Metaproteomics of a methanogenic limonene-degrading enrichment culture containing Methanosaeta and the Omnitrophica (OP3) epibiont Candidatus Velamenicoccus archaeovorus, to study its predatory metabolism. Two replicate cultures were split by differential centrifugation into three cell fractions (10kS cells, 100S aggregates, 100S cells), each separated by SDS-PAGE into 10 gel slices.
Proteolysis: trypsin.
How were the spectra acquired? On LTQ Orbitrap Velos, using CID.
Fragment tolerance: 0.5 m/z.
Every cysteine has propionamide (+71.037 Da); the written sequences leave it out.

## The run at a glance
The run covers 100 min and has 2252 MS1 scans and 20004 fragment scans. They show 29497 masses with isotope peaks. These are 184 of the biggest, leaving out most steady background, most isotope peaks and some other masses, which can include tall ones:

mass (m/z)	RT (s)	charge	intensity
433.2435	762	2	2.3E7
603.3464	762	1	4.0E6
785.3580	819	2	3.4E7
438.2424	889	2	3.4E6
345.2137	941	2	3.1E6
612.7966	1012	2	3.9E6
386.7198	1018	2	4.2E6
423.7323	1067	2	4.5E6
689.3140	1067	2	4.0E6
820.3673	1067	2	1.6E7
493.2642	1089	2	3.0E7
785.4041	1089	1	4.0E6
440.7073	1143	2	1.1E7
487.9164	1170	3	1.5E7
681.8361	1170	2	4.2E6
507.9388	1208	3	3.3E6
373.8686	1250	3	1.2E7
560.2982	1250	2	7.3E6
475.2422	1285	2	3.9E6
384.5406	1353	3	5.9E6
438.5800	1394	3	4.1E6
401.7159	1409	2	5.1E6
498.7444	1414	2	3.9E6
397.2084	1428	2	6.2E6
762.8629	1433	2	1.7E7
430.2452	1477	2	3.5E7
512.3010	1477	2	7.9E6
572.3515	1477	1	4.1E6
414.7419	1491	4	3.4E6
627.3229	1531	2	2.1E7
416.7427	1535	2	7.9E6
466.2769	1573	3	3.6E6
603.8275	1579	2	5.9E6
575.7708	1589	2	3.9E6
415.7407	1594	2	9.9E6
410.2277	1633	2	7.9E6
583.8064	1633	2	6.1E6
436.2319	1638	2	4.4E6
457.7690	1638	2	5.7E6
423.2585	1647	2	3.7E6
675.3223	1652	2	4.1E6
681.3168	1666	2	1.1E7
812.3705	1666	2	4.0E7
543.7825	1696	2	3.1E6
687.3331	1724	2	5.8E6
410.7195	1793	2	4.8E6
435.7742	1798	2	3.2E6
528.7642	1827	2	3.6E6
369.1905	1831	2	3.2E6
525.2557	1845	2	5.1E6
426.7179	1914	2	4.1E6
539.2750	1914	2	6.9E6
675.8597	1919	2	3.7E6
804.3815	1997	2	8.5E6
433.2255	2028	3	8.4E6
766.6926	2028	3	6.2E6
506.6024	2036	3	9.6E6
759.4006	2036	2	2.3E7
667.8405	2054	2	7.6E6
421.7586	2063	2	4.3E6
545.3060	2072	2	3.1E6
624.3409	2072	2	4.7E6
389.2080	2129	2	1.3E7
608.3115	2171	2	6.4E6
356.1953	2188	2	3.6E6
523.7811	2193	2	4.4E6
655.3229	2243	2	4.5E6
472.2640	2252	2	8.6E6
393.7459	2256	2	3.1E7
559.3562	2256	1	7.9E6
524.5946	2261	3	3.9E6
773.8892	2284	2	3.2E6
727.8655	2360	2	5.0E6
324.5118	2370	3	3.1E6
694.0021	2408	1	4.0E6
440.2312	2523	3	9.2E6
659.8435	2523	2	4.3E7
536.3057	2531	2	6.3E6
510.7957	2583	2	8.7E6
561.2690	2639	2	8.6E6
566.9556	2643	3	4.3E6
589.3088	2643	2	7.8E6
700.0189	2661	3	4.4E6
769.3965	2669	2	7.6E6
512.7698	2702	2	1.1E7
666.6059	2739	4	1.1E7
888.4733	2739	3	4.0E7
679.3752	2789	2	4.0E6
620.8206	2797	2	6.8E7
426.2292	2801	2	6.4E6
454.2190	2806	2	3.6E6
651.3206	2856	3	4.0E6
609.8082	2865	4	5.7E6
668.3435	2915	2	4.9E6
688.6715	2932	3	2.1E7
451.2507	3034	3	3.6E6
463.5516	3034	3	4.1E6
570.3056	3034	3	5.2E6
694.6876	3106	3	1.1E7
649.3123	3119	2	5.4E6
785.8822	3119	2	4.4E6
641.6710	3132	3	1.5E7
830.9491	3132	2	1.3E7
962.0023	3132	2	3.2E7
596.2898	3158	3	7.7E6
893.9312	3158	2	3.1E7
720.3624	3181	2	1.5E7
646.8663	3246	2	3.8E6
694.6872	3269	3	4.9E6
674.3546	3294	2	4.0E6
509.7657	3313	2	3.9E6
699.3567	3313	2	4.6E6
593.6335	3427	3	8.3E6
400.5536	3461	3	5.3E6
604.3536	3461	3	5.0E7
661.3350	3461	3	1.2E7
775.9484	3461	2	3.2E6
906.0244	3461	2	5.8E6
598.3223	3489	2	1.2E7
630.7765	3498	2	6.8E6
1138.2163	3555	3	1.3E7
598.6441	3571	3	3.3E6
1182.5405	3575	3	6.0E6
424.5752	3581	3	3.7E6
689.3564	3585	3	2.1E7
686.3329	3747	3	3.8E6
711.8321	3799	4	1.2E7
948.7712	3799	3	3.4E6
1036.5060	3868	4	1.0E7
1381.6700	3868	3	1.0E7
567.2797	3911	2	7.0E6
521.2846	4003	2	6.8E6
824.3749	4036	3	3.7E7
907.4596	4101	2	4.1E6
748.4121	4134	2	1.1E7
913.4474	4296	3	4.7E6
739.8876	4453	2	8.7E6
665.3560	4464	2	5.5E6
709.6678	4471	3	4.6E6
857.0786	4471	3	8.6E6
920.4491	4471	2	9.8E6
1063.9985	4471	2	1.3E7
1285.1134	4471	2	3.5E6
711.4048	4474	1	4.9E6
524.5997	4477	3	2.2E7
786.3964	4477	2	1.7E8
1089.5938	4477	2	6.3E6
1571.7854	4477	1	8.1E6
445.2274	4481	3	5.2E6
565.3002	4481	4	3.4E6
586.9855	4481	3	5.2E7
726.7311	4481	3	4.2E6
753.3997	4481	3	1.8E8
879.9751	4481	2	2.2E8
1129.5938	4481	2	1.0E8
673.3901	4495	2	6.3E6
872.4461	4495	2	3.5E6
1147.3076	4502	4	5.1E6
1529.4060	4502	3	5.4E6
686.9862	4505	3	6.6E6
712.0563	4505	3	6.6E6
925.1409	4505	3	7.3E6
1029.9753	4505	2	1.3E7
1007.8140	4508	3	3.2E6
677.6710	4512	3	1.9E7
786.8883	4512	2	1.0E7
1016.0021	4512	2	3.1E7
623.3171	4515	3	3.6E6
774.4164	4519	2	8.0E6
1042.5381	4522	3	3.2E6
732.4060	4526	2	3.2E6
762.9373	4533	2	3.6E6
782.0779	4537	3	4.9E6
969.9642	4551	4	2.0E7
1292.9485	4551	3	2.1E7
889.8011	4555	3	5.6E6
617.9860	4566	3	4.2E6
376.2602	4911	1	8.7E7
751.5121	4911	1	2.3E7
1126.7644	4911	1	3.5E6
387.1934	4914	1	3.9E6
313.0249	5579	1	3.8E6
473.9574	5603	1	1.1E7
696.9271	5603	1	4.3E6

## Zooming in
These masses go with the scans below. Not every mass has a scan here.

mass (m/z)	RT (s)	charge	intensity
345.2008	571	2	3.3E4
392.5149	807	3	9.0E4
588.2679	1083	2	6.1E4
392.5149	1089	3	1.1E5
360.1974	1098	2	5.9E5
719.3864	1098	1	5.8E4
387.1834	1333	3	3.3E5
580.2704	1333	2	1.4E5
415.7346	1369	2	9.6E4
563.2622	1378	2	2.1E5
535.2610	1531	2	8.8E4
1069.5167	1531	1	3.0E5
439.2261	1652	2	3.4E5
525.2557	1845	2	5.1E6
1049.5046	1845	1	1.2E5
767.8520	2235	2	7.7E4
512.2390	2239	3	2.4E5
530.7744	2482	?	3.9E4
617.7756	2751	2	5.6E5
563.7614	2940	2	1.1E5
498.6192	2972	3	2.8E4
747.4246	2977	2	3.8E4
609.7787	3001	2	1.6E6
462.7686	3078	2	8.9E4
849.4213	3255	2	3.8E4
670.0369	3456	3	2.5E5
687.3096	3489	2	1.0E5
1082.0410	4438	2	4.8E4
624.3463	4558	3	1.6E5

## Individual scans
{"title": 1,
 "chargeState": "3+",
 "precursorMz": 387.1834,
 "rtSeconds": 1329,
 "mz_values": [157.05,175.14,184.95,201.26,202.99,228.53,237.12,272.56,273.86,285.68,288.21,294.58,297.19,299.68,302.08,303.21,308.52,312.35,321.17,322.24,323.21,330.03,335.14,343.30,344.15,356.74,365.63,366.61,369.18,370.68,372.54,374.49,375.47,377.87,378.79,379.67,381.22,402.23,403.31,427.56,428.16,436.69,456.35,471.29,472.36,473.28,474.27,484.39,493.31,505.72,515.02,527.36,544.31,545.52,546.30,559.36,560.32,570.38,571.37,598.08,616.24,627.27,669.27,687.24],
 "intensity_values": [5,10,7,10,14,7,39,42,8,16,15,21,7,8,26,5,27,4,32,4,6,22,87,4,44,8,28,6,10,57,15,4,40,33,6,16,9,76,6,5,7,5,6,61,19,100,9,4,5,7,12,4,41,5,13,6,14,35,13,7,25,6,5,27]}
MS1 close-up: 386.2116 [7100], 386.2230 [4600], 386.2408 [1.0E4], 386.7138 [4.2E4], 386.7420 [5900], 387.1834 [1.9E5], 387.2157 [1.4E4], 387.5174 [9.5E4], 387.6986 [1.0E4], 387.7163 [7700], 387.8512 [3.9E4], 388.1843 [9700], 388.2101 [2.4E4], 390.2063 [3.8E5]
Best candidate: MHDMTAANLR (confidence 0.99)
Fragment assignments: y1-18 = 157.05, y1 = 175.14, y4^2 = 237.12, y5^2 = 272.56, y2 = 288.21, b5-18^2 = 299.68, b5^2 = 308.52, y6^2 = 323.21, b6-18^2 = 335.14, b6^2 = 344.15, b7-18^2 = 370.68, b7^2 or y7-18^2 = 379.67, p-18^3 = 381.22, y3 = 402.23, y3 13C = 403.31, b8^2 = 436.69, y4 = 473.28, y4 13C = 474.27, b9^2 = 493.31, y9^2 = 515.02, y5 = 544.31, b5 = 616.24, b6-18 = 669.27, b6 = 687.24

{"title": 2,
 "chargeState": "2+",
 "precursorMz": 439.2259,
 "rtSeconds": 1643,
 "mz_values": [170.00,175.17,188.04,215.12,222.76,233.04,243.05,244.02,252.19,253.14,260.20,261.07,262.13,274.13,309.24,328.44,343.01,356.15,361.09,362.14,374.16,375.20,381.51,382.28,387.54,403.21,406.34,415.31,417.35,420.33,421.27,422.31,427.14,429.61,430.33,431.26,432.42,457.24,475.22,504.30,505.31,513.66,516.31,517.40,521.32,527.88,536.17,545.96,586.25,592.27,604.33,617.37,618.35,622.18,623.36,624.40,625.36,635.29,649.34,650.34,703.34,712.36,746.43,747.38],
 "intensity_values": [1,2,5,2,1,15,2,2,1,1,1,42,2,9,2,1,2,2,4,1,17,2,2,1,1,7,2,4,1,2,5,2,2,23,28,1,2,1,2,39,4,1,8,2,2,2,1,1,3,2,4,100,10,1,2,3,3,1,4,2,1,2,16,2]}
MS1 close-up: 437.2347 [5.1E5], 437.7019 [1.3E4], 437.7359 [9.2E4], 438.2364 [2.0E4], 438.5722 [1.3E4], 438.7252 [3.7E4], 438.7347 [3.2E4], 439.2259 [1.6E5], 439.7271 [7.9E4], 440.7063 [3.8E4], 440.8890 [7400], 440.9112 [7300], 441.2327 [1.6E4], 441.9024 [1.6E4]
Best candidate: MEITEVR (confidence 0.99)
Fragment assignments: a2 = 233.04, b2-18 = 243.05, b2 = 261.07, y2 = 274.13, b3 = 374.16, b3 13C = 375.20, y3 = 403.21, p-18^2 = 430.33, b4 = 475.22, y4 = 504.30, y4 13C = 505.31, b5-18 = 586.25, b5 = 604.33, y5 = 617.37, y5 13C = 618.35, y6 = 746.43, y6 13C = 747.38

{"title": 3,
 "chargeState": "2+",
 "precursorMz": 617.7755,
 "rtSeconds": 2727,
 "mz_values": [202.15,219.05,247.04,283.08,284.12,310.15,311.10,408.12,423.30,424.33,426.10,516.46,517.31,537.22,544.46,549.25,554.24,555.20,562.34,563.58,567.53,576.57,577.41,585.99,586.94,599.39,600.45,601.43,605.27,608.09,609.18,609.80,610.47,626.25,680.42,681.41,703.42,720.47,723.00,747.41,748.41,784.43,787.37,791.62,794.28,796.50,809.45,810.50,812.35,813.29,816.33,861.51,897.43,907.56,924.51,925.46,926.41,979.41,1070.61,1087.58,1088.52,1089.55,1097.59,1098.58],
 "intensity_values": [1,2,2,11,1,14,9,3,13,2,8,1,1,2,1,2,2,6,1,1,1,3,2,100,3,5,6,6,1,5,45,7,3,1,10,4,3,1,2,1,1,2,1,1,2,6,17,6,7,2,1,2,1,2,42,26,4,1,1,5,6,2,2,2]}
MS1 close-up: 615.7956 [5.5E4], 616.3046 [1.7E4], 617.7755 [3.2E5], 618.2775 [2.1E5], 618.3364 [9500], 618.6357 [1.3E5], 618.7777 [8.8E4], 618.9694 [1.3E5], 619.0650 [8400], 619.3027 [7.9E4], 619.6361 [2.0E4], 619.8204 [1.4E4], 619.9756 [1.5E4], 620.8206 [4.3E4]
Best candidate: M(ox)YDEAWIYK (confidence 0.99)
Fragment assignments: a2 = 283.08, y2 = 310.15, b2 = 311.10, b3-18 = 408.12, y3 = 423.30, y3 13C = 424.33, b3 = 426.10, b4 = 555.20, b5 = 626.25, y5 = 680.42, y5 13C = 681.41, b6-18 = 794.28, y6 = 809.45, y6 13C = 810.50, b6 = 812.35, b6 13C = 813.29, y7 = 924.51, b7 = 925.46, b7 13C = 926.41, y8 = 1087.58, b8 = 1088.52, b8 13C = 1089.55

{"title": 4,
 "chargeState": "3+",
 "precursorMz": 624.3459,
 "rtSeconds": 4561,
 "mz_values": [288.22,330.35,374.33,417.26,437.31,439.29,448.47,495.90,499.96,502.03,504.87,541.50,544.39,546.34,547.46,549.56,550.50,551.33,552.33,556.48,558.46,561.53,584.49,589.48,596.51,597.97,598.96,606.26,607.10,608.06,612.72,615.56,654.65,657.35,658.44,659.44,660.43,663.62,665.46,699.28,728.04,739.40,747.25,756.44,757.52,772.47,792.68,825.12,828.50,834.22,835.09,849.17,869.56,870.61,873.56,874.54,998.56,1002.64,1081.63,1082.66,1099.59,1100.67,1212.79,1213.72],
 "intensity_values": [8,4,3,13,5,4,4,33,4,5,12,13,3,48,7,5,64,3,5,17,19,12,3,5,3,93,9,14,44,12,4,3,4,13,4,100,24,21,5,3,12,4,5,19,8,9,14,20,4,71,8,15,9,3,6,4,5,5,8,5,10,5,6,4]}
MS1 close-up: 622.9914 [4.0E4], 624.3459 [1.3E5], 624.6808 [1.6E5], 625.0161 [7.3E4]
Best candidate: GFPQNLVIETILEEIR (confidence 0.99)
Fragment assignments: y2 = 288.22, y5^2 = 330.35, y3 = 417.26, y7^2 = 437.31, b9^2 = 499.96, y8^2 = 502.03, b10-18^2 = 541.50, b5 = 544.39, y4 = 546.34, y4 13C = 547.46, b10^2 = 550.50, y9^2 = 558.46, b11-18^2 = 597.97, b11^2 = 607.10, b6 = 657.35, b6 13C = 658.44, y5 = 659.44, y5 13C = 660.43, b12^2 = 663.62, b13^2 = 728.04, b7-17 = 739.40, b7 = 756.44, b7 13C = 757.52, y6 = 772.47, b14^2 = 792.68, y14-18^2 = 825.12, y14^2 = 834.22, b15^2 = 849.17, b8 = 869.56, b8 13C = 870.61, y7 = 873.56, y7 13C = 874.54, b9 = 998.56, y8 = 1002.64, b10-18 = 1081.63, b10-18 13C = 1082.66, b10 = 1099.59, b10 13C = 1100.67, b11 = 1212.79, b11 13C = 1213.72

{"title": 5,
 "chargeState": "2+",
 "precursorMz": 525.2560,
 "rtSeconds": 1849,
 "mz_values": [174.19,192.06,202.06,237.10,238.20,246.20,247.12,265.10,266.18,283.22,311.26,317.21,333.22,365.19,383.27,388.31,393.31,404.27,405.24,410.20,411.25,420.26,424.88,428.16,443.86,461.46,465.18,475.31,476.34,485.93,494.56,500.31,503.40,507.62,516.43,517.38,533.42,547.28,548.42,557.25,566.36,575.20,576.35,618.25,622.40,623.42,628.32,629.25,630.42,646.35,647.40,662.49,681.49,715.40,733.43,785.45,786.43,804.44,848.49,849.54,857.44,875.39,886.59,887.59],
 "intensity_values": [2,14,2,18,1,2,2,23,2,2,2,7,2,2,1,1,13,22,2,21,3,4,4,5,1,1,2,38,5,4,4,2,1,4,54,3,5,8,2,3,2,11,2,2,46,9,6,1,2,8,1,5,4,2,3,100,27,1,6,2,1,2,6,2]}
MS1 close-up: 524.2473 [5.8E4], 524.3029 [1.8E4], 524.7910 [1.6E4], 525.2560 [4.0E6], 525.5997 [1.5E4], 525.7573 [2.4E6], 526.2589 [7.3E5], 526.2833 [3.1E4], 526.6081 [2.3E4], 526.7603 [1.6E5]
Best candidate: YTYFASAAR (confidence 0.99)
Fragment assignments: a2 = 237.10, y2 = 246.20, b2 = 265.10, y3 = 317.21, y7^2 = 393.31, y4 = 404.27, y4 13C = 405.24, b3-18 = 410.20, b3-18 13C = 411.25, b3 = 428.16, y5 = 475.31, y5 13C = 476.34, p-18^2 = 516.43, a4 = 547.28, b4-18 = 557.25, b4 = 575.20, b4 13C = 576.35, y6 = 622.40, y6 13C = 623.42, b5-18 = 628.32, b5-18 13C = 629.25, b5 = 646.35, b5 13C = 647.40, b6-18 = 715.40, b6 = 733.43, y7 = 785.45, b7 = 804.44, y8 = 886.59, y8 13C = 887.59

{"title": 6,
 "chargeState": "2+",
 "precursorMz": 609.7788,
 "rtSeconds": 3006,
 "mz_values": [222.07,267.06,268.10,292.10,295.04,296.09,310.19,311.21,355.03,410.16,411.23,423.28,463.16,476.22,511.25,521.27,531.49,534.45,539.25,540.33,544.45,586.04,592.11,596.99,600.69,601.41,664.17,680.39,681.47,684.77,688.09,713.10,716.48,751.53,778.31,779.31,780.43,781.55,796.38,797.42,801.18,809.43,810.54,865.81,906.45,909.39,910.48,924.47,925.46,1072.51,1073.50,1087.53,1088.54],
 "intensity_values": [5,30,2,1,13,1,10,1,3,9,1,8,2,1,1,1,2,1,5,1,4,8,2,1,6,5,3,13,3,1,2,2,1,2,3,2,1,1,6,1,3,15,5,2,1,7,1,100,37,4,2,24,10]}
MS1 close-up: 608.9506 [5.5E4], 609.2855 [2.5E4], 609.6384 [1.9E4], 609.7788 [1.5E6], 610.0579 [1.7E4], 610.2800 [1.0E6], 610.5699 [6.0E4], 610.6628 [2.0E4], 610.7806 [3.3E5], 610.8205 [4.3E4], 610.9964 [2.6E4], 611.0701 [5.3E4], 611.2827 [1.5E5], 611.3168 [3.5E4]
Compared with scan 3, this peptide measures about 15.99 Da lighter. Shared peaks include scan 3's y2, y3, y5, y6, y7 and y8. Moved by the same mass: that scan's b2 to 295.04, b3 to 410.16, b4 to 539.25, b6 to 796.38, b7 to 909.39.
Best candidate: MYDEAWIYK (confidence 0.99)
Fragment assignments: a2 = 267.06, b2 = 295.04, y2 = 310.19, b3 = 410.16, b3 13C = 411.23, y3 = 423.28, b4 = 539.25, b4 13C = 540.33, y8^2 = 544.45, b5-18 = 592.11, p-18^2 = 600.69, y5 = 680.39, y5 13C = 681.47, b6-18 = 778.31, b6-18 13C = 779.31, b6 = 796.38, b6 13C = 797.42, y6 = 809.43, y6 13C = 810.54, b7 = 909.39, b7 13C = 910.48, y7 = 924.47, y7 13C = 925.46, b8 = 1072.51, b8 13C = 1073.50, y8 = 1087.53, y8 13C = 1088.54

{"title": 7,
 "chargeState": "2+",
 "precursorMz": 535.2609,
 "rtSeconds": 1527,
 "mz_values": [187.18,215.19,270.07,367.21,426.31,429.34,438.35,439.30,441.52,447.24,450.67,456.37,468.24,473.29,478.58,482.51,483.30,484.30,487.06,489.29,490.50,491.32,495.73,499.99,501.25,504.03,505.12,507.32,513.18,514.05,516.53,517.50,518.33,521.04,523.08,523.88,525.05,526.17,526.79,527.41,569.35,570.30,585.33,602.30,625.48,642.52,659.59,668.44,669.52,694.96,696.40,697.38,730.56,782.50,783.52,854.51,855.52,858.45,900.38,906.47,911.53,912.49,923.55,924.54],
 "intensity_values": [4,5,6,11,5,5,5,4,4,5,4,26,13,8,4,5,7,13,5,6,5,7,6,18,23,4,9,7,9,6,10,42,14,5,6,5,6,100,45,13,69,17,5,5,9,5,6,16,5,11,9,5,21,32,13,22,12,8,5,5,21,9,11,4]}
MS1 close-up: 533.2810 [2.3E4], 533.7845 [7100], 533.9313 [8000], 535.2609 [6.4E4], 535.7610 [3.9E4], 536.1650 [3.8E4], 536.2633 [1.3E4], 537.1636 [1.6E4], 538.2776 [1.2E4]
Best candidate: ASENVTTGYK (confidence 0.99)
Fragment assignments: y3 = 367.21, y8^2 = 456.37, y4 = 468.24, a5 = 473.29, b5-18 = 483.30, b5-17 = 484.30, y9^2 = 499.99, b5 = 501.25, p-18^2 = 526.17, y5 = 569.35, y5 13C = 570.30, b6-17 = 585.33, b6 = 602.30, y6 = 668.44, y6 13C = 669.52, y7 = 782.50, y7 13C = 783.52, b9-17 = 906.47, y8 = 911.53, y8 13C = 912.49, b9 = 923.55, b9 13C = 924.54

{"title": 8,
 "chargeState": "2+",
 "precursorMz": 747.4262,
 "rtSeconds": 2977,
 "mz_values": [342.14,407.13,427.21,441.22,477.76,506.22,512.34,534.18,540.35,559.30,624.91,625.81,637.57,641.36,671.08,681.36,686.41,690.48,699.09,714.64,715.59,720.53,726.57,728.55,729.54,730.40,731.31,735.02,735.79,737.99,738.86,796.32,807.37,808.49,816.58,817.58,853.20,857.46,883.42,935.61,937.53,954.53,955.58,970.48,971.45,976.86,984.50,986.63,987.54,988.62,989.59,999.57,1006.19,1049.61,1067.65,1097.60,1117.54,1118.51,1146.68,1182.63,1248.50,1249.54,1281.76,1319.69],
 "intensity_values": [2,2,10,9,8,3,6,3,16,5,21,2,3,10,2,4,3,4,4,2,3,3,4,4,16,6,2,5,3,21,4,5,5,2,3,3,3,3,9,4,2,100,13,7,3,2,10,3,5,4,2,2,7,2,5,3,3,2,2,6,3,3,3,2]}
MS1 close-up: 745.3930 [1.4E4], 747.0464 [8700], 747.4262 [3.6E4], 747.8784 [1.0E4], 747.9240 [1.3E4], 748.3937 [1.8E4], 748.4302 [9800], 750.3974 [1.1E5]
Best candidate: IVVDIPQGLNAAQR (confidence 0.99)
Fragment assignments: b4 or y4-18 = 427.21, y9^2 = 477.76, a5 = 512.34, b5 = 540.35, y5 = 559.30, y12^2 = 641.36, y7 = 729.54, y7 13C = 730.40, y8 = 857.46, b9 = 935.61, y9-17 = 937.53, y9 = 954.53, y9 13C = 955.58, b10 = 1049.61, y10 = 1067.65, y11 = 1182.63, y12 = 1281.76, b13 = 1319.69

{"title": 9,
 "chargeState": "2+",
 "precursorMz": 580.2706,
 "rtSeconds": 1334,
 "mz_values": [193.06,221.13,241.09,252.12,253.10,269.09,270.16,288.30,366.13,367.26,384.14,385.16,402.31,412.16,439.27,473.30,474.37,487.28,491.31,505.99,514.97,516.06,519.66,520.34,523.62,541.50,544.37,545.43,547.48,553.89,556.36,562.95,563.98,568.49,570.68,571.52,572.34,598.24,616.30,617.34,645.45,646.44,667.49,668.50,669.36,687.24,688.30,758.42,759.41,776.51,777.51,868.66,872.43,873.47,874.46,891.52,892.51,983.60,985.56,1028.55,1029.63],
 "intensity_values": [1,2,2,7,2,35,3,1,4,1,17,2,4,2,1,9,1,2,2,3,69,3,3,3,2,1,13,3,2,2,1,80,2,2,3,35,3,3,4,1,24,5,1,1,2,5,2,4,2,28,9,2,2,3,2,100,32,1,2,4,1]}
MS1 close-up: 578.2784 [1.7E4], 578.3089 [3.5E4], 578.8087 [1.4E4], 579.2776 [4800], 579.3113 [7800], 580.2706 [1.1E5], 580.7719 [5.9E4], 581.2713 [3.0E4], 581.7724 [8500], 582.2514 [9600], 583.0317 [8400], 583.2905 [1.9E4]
Same neutral mass as scan 1, at another charge and at about the same time. Shared peaks include that scan's b5, b6, y2, y3, y4, y5 and y9^2.
Best candidate: MHDMTAANLR (confidence 0.99)
Fragment assignments: a2 = 241.09, b2-17 = 252.12, b2 = 269.09, y2 = 288.30, b3-18 = 366.13, b3-18 13C = 367.26, b3 = 384.14, b3 13C = 385.16, y3 = 402.31, y4 = 473.30, y4 13C = 474.37, a4 = 487.28, y9^2 = 514.97, y5 = 544.37, y5 13C = 545.43, p-18^2 = 571.52, b5-18 = 598.24, b5 = 616.30, b5 13C = 617.34, y6 = 645.45, y6 13C = 646.44, b6-18 = 669.36, b6 = 687.24, b6 13C = 688.30, y7 = 776.51, y7 13C = 777.51, b8 = 872.43, y8-18 = 873.47, y8 = 891.52, y8 13C = 892.51, b9 = 985.56, y9 = 1028.55, y9 13C = 1029.63

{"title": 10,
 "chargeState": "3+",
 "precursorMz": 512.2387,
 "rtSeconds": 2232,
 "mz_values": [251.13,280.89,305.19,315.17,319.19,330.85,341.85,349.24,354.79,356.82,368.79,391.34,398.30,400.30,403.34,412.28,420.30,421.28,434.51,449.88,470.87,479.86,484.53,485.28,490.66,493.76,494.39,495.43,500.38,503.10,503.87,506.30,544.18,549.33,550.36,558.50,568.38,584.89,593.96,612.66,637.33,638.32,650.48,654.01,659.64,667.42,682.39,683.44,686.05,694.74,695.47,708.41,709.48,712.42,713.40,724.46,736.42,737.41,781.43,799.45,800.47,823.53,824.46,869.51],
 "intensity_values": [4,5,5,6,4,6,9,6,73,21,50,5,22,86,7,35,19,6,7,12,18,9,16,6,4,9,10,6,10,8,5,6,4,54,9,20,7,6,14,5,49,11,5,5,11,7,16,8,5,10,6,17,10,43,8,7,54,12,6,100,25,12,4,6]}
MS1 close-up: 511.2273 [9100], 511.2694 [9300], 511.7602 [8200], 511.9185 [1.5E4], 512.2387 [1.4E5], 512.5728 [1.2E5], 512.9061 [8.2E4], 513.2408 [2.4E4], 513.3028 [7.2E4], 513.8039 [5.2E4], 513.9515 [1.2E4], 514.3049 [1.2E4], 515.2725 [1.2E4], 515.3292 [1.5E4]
Best candidate: YRADMVSYEAMAK (confidence 0.99)
Fragment assignments: b5^2 = 319.19, y3 = 349.24, y6^2 = 356.82, b6^2 = 368.79, y7^2 = 400.30, b7^2 = 412.28, y4 = 420.30, y4 13C = 421.28, y8^2 = 449.88, b8^2 = 493.76, y5 = 549.33, y5 13C = 550.36, b9^2 = 558.50, b10^2 = 593.96, b5 = 637.33, b5 13C = 638.32, b11^2 = 659.64, b12^2 = 694.74, y6 = 712.42, y6 13C = 713.40, b6 = 736.42, b6 13C = 737.41, y7-18 = 781.43, y7 = 799.45, y7 13C = 800.47, b7 = 823.53, b7 13C = 824.46

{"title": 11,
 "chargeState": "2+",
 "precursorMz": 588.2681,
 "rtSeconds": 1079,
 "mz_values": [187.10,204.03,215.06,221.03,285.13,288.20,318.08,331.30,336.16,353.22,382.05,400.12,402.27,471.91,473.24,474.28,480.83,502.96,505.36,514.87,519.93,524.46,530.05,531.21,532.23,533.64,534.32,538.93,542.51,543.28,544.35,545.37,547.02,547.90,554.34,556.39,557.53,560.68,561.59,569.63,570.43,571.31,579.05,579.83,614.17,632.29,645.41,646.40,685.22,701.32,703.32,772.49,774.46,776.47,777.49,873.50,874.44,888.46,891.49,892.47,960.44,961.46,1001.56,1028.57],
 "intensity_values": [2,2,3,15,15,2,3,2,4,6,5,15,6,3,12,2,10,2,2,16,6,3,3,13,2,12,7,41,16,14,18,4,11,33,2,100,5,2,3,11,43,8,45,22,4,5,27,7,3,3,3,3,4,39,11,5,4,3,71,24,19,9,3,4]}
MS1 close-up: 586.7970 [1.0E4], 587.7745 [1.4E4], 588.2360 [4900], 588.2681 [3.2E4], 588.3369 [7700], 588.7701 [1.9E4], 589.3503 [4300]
Against scan 1, the neutral mass is about 15.99 Da heavier. Recurring here: scan 1's y2, y3, y4, y5 and y9^2. Moved by the same mass: that scan's b5 to 632.29, b6 to 703.32.
Best candidate: M(ox)HDMTAANLR (confidence 0.99)
Fragment assignments: b2 = 285.13, y2 = 288.20, b3-18 = 382.05, b3 = 400.12, y3 = 402.27, y4 = 473.24, y4 13C = 474.28, y9^2 = 514.87, b4 = 531.21, b4 13C = 532.23, y5 = 544.35, y5 13C = 545.37, p-18^2 = 579.05, b5-18 = 614.17, b5 = 632.29, y6 = 645.41, y6 13C = 646.40, b6-18 = 685.22, b6 = 703.32, b7 = 774.46, y7 = 776.47, y7 13C = 777.49, y8-18 = 873.50, b8 = 888.46, y8 = 891.49, y8 13C = 892.47, b9 = 1001.56, y9 = 1028.57

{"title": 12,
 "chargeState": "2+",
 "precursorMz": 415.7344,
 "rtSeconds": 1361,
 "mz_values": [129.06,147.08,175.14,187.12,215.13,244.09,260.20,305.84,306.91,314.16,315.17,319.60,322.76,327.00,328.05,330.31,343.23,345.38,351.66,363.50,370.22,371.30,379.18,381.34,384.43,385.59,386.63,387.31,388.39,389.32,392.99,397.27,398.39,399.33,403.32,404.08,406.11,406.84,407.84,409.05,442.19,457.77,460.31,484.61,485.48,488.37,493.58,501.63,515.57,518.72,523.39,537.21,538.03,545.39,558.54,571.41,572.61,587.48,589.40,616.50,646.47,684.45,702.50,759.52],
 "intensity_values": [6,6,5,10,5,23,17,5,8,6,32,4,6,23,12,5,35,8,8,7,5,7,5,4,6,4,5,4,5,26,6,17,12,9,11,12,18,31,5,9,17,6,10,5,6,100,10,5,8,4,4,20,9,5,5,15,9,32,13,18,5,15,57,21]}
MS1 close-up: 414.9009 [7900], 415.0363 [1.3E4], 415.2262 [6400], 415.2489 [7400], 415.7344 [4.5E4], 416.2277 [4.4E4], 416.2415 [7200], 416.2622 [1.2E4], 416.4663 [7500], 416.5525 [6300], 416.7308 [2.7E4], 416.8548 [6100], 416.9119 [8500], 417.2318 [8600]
Best candidate: AGDVVEIK (confidence 0.99)
Fragment assignments: b2 = 129.06, y1 = 147.08, b3 = 244.09, y2 = 260.20, b4 = 343.23, y3 = 389.32, p-18^2 = 406.84, b5 = 442.19, y4 = 488.37, b6 = 571.41, y5 = 587.48, b7 = 684.45, y6 = 702.50, y7 = 759.52

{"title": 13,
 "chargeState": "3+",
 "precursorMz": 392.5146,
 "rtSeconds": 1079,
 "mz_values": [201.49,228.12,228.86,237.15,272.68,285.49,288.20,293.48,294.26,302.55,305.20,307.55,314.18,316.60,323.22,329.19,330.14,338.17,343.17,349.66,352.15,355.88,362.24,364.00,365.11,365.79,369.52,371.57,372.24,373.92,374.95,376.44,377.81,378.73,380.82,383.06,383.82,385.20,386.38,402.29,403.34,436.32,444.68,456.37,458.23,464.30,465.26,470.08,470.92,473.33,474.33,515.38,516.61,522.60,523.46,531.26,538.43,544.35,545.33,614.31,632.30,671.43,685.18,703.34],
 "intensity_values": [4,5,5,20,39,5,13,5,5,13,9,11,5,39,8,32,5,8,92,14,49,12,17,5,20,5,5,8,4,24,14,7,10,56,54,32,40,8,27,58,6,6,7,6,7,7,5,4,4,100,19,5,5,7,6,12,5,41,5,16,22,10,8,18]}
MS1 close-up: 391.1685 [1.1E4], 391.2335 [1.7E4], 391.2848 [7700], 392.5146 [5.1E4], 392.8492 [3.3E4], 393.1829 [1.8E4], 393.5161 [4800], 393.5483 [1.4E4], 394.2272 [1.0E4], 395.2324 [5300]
Same neutral mass as scan 11, at another charge and at about the same time. A modification may sit on another residue here, which would move the fragments between the two sites. The peaks in common include that scan's b4, b5, b6, y2, y3, y4 and y5.
Best candidate: MHDM(ox)TAANLR (confidence 0.55); M(ox)HDMTAANLR (confidence 0.40)
These differ only in where the modification sits.
Fragment assignments (first sequence): y4^2 = 237.15, y5^2 = 272.68, y2 = 288.20, b5^2 = 316.60, y6^2 = 323.22, b6^2 = 352.15, b7-18^2 = 378.73, y3 = 402.29, y3 13C = 403.34, b8^2 = 444.68, y4 = 473.33, y4 13C = 474.33, b4 = 531.26, y5 = 544.35, y5 13C = 545.33, b5 = 632.30, b6 = 703.34

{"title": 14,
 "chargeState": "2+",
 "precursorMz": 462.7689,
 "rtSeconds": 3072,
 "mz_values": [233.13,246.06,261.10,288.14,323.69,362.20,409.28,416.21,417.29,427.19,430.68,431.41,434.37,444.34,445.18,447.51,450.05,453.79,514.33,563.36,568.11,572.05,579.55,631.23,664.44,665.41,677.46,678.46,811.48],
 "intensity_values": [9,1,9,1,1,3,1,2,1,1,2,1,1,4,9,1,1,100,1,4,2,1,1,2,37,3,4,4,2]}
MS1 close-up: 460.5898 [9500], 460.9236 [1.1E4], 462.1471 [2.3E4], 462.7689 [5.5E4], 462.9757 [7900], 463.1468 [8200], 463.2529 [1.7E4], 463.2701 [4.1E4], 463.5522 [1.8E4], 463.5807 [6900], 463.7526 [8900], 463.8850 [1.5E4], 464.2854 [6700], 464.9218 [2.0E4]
Best candidate: IFTFQIR (confidence 0.99)
Fragment assignments: a2 = 233.13, b2 = 261.10, b3 = 362.20, y3 = 416.21, p-18^2 = 453.79, y4 = 563.36, y5 = 664.44, y5 13C = 665.41, y6 = 811.48

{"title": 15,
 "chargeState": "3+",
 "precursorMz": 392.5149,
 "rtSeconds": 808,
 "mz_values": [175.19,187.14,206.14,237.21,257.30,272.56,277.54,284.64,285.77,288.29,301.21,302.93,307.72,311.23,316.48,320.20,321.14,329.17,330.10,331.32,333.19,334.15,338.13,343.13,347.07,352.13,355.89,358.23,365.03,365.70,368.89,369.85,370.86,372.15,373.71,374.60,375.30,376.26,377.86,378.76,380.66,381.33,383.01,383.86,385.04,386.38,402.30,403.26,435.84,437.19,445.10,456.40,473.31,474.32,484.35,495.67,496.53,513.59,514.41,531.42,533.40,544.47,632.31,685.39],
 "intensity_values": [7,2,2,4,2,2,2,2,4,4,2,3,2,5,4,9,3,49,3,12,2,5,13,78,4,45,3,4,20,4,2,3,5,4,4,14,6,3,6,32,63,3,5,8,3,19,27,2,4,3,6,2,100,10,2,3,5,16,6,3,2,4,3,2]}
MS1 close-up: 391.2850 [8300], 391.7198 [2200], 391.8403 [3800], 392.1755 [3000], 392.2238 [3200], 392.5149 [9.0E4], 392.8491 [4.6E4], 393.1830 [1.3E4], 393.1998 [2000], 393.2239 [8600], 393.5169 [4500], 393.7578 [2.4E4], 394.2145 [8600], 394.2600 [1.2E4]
Same neutral mass as scan 11, at another charge, but 5 min earlier. Shared peaks include that scan's b5, y2, y3, y4 and y5.
Best candidate: M(ox)HDMTAANLR (confidence 0.75); MHDM(ox)TAANLR (confidence 0.25)
These differ only in where the modification sits.
Fragment assignments (first sequence): y1 = 175.19, y2 = 288.29, b6-18^2 = 343.13, b6^2 = 352.13, a3 = 372.15, b7-18^2 = 378.76, y3 = 402.30, y3 13C = 403.26, y4 = 473.31, y4 13C = 474.32, y5 = 544.47, b5 = 632.31

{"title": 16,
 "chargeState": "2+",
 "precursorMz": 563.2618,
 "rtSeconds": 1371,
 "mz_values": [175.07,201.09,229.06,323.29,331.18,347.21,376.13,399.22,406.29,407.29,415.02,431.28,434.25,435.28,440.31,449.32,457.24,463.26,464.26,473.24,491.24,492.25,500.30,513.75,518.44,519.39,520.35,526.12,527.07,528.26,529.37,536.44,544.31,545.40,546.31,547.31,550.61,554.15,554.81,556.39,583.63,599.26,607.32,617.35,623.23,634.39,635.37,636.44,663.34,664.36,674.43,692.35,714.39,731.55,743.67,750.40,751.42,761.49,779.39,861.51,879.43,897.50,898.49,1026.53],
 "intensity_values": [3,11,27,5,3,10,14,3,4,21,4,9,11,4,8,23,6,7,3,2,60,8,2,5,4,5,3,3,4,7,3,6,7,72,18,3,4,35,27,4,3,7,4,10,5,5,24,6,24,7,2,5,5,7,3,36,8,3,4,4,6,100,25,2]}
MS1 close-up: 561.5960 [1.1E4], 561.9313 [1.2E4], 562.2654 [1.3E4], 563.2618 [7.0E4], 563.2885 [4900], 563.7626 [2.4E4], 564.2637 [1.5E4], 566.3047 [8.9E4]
Best candidate: VEFSTAGSGDR (confidence 0.99)
Fragment assignments: y1 = 175.07, a2 = 201.09, b2 = 229.06, y3 = 347.21, b3 = 376.13, y4 = 434.25, y9-18^2 = 440.31, y9^2 = 449.32, b4 = 463.26, y5-18 = 473.24, y5 = 491.24, y5 13C = 492.25, y10^2 = 513.75, y6-18 = 544.31, p-18^2 = 554.15, a6 = 607.32, b6-18 = 617.35, b6 = 635.37, b6 13C = 636.44, y7 = 663.34, b7-18 = 674.43, b7 = 692.35, y8 = 750.40, b8-18 = 761.49, b8 = 779.39, y9-18 = 879.43, y9 = 897.50, y9 13C = 898.49, y10 = 1026.53

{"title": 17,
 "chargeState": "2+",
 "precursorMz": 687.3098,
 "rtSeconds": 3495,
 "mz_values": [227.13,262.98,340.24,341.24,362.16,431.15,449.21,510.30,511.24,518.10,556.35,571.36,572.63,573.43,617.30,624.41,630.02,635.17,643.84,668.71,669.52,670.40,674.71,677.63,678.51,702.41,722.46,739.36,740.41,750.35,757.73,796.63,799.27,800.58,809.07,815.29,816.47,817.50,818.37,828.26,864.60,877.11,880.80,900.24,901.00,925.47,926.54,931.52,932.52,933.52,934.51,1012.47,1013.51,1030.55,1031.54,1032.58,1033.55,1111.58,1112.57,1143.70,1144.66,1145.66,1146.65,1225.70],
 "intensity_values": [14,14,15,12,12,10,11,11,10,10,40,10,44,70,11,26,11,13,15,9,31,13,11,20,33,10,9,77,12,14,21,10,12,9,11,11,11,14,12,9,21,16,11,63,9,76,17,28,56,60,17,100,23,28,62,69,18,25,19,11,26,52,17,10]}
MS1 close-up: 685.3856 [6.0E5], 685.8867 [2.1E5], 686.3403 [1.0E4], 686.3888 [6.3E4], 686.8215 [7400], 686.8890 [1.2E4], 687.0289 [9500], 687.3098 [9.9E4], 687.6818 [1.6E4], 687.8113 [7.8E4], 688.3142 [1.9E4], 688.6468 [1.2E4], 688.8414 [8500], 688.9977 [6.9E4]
Best candidate: FDVSWDNSFTR (confidence 0.99)
Fragment assignments: b3 = 362.16, b4-18 = 431.15, b4 = 449.21, y4 = 510.30, y9^2 = 556.35, b5-18 = 617.30, y5 = 624.41, p-18^2 = 678.51, y6 = 739.36, y6 13C = 740.41, b6 = 750.35, y7 = 925.47, y7 13C = 926.54, b8-18 = 933.52, b8-18 13C = 934.51, y8 = 1012.47, y8 13C = 1013.51, y9 = 1111.58, y9 13C = 1112.57

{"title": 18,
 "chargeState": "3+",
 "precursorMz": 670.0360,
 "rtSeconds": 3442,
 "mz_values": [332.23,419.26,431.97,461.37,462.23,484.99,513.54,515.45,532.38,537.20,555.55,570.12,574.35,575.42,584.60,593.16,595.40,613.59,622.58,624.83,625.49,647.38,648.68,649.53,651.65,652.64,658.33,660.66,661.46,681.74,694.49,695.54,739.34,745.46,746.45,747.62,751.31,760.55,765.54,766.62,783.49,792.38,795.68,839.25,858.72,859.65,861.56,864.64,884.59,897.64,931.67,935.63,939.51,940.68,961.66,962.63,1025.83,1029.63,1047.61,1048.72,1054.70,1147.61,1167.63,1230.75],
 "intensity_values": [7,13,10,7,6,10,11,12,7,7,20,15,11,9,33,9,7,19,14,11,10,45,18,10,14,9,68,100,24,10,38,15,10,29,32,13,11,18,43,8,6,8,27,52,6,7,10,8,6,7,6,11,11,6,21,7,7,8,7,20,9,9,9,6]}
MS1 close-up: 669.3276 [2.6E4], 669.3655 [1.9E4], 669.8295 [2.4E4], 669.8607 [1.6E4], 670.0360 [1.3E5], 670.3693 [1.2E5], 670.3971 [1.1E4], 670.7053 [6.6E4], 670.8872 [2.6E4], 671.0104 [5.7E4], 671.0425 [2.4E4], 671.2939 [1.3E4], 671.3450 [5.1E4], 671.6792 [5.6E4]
Best candidate: VPSPTLVAPVGETLDISGQK (confidence 0.99)
Fragment assignments: y3 = 332.23, y4 = 419.26, y10-18^2 or y5-17 = 515.45, y5 = 532.38, b6 = 595.40, y12-18^2 = 613.59, y12^2 = 622.58, b13^2 = 624.83, y6 = 647.38, y13^2 = 658.33, b14^2 = 681.74, b7 = 694.49, b7 13C = 695.54, y7 = 760.55, b8 = 765.54, b8 13C = 766.62, b16^2 = 795.68, b17^2 = 839.25, b18-18^2 = 858.72, y8 = 861.56, y18-18^2 = 897.64, b19^2 = 931.67, b10 = 961.66, b10 13C = 962.63, y10-18 = 1029.63, y10 = 1047.61, b12 = 1147.61, b13-18 = 1230.75

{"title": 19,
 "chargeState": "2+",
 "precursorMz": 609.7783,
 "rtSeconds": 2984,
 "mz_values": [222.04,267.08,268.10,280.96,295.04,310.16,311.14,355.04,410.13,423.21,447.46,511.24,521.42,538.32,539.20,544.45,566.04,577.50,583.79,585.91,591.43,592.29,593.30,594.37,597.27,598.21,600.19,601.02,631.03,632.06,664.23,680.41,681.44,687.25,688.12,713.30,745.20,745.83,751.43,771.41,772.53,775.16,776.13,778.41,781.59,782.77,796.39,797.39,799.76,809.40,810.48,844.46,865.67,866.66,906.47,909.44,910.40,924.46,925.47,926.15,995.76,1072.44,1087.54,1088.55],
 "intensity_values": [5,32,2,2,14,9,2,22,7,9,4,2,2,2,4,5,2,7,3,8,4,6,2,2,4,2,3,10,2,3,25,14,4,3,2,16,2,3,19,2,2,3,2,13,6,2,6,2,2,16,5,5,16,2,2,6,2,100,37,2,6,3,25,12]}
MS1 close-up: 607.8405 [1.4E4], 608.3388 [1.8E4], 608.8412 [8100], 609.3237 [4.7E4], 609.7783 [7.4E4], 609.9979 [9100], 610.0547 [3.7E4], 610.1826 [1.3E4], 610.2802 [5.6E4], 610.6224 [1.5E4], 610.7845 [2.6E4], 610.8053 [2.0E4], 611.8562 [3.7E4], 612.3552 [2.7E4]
The same precursor as scan 6 and at about the same time. The peaks in common include that scan's b8, y2, y3, y5, y6, y7, y8 and y8^2.
Best candidate: MYDEAWIYK (confidence 0.99)
Fragment assignments: a2 = 267.08, b2 = 295.04, y2 = 310.16, b3 = 410.13, y3 = 423.21, b4 = 539.20, y8^2 = 544.45, y4-18 = 591.43, p-18^2 = 601.02, y5 = 680.41, y5 13C = 681.44, b6-18 = 778.41, b6 = 796.39, b6 13C = 797.39, y6 = 809.40, y6 13C = 810.48, y7-18 = 906.47, b7 = 909.44, b7 13C = 910.40, y7 = 924.46, y7 13C = 925.47, b8 = 1072.44, y8 = 1087.54, y8 13C = 1088.55

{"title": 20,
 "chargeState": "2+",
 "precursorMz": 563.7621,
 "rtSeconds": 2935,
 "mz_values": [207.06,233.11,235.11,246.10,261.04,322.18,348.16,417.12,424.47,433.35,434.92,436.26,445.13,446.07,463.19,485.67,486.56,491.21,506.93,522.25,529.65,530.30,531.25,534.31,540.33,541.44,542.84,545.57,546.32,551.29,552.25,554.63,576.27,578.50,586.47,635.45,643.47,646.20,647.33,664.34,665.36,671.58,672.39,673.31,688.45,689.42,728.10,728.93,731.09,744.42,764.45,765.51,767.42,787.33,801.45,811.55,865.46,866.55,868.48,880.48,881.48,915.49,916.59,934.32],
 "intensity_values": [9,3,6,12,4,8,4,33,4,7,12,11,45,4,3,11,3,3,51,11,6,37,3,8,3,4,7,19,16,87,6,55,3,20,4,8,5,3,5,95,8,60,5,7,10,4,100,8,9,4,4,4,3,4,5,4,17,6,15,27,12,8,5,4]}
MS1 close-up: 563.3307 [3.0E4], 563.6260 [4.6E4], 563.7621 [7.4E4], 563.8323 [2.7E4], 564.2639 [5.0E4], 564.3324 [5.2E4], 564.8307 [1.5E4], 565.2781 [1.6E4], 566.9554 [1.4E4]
Best candidate: EEGFIDNFR (confidence 0.95)
Fragment assignments: y2 = 322.18, y7^2 = 434.92, y3 = 436.26, b4-18 = 445.13, b4-18 13C = 446.07, b4 = 463.19, y4-17 = 534.31, y4 = 551.29, y4 13C = 552.25, p-18^2 = 554.63, b5 = 576.27, y5-17 = 647.33, y5 = 664.34, y5 13C = 665.36, b6-18 = 673.31, b7-18 = 787.33, y6 = 811.55, y7 = 868.48, b8-18 = 934.32

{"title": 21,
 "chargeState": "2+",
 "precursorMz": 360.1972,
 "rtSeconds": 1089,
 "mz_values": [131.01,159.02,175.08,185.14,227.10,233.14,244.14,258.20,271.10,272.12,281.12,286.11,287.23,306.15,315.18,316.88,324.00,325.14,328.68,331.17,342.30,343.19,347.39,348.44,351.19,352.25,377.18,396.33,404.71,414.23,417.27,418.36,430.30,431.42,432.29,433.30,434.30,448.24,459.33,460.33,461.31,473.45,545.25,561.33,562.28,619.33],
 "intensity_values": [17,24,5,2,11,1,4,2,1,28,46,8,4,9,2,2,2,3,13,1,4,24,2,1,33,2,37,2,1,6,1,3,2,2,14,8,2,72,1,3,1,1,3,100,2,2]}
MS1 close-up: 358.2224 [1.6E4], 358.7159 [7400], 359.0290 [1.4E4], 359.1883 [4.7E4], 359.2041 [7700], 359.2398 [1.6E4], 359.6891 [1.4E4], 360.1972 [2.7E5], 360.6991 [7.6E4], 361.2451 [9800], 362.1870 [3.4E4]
Best candidate: SALAAMR (confidence 0.99)
Fragment assignments: a2 = 131.01, b2 = 159.02, y1 = 175.08, a3 = 244.14, b3 = 272.12, y5^2 = 281.12, y2 = 306.15, b4-18 = 325.14, b4 = 343.19, p-18^2 = 351.19, y3 = 377.18, b5 = 414.23, y4 = 448.24, b6 = 545.25, y5 = 561.33, y5 13C = 562.28

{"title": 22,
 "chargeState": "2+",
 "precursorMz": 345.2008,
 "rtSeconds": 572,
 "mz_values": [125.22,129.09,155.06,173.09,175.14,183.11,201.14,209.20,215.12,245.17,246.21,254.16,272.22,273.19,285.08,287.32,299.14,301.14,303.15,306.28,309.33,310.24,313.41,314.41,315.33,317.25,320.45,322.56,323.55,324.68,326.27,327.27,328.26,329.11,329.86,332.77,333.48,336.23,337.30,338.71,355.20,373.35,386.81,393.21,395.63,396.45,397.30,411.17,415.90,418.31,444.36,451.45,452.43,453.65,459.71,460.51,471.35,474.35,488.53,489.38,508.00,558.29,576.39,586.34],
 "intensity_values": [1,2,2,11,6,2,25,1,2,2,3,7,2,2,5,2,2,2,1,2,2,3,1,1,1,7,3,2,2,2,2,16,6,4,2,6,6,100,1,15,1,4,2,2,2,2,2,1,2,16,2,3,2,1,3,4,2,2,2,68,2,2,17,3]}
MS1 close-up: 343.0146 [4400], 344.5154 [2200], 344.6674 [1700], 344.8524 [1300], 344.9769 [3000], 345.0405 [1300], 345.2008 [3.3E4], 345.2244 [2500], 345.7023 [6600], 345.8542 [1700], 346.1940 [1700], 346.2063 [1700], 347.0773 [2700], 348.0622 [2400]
Best candidate: LSATAAR (confidence 0.90)
Fragment assignments: a2 = 173.09, y1 = 175.14, b2-18 = 183.11, b2 = 201.14, y5^2 = 245.17, y2 = 246.21, b3-18 = 254.16, b3 = 272.22, y3 = 317.25, p-18^2 = 336.23, b4 = 373.35, y4 = 418.31, y5-18 = 471.35, y5 = 489.38, y6-18 = 558.29, y6 = 576.39

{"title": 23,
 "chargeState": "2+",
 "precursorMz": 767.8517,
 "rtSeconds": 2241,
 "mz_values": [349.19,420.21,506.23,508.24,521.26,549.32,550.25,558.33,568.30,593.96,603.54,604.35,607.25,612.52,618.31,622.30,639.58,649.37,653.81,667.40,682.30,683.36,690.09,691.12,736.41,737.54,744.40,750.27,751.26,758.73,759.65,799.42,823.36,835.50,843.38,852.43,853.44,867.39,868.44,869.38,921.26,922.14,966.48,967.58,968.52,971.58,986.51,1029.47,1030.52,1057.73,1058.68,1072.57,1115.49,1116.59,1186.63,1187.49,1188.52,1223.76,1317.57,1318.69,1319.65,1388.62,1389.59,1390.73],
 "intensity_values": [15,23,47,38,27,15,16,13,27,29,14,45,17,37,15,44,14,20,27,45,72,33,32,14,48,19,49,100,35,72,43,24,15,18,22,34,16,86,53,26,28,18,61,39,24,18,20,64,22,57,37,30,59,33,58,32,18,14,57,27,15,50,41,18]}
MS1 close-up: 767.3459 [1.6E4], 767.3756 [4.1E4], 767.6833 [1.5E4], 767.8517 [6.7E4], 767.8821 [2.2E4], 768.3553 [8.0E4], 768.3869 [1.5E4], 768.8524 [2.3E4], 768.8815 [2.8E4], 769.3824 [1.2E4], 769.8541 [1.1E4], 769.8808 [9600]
The same neutral mass as scan 10, in a different charge state and at about the same time. Recurring here: that scan's b6, b7, b9^2, b10^2, y3, y4, y5 and y7.
Best candidate: YRADMVSYEAMAK (confidence 0.99)
Fragment assignments: y3 = 349.19, y4 = 420.21, b4 = 506.23, y5 = 549.32, b9^2 = 558.33, b10^2 = 593.96, b6 = 736.41, b6 13C = 737.54, p-18^2 = 758.73, y7 = 799.42, b7 = 823.36, b8 = 986.51, y9 = 1029.47, y9 13C = 1030.52, b9 = 1115.49, b9 13C = 1116.59, b10 = 1186.63, b10 13C = 1187.49, b11 = 1317.57, b11 13C = 1318.69, b12 = 1388.62, b12 13C = 1389.59

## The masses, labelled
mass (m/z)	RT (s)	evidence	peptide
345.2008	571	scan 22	LSATAAR
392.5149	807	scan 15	M(ox)HDMTAANLR (site uncertain)
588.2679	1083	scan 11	M(ox)HDMTAANLR
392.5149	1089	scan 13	MHDM(ox)TAANLR (site uncertain)
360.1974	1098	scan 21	SALAAMR
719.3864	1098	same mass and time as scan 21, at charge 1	SALAAMR
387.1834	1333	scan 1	MHDMTAANLR
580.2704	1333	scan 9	MHDMTAANLR
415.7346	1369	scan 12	AGDVVEIK
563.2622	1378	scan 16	VEFSTAGSGDR
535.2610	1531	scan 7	ASENVTTGYK
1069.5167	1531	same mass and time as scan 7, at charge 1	ASENVTTGYK
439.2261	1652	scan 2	MEITEVR
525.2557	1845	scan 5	YTYFASAAR
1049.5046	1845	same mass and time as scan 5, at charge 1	YTYFASAAR
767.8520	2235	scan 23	YRADMVSYEAMAK
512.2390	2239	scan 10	YRADMVSYEAMAK
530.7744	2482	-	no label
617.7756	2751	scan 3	M(ox)YDEAWIYK
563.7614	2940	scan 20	EEGFIDNFR
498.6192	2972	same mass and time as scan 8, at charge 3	IVVDIPQGLNAAQR
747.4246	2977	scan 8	IVVDIPQGLNAAQR
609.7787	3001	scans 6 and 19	MYDEAWIYK
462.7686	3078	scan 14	IFTFQIR
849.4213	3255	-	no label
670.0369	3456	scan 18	VPSPTLVAPVGETLDISGQK
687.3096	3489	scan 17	FDVSWDNSFTR
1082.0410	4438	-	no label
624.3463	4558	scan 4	GFPQNLVIETILEEIR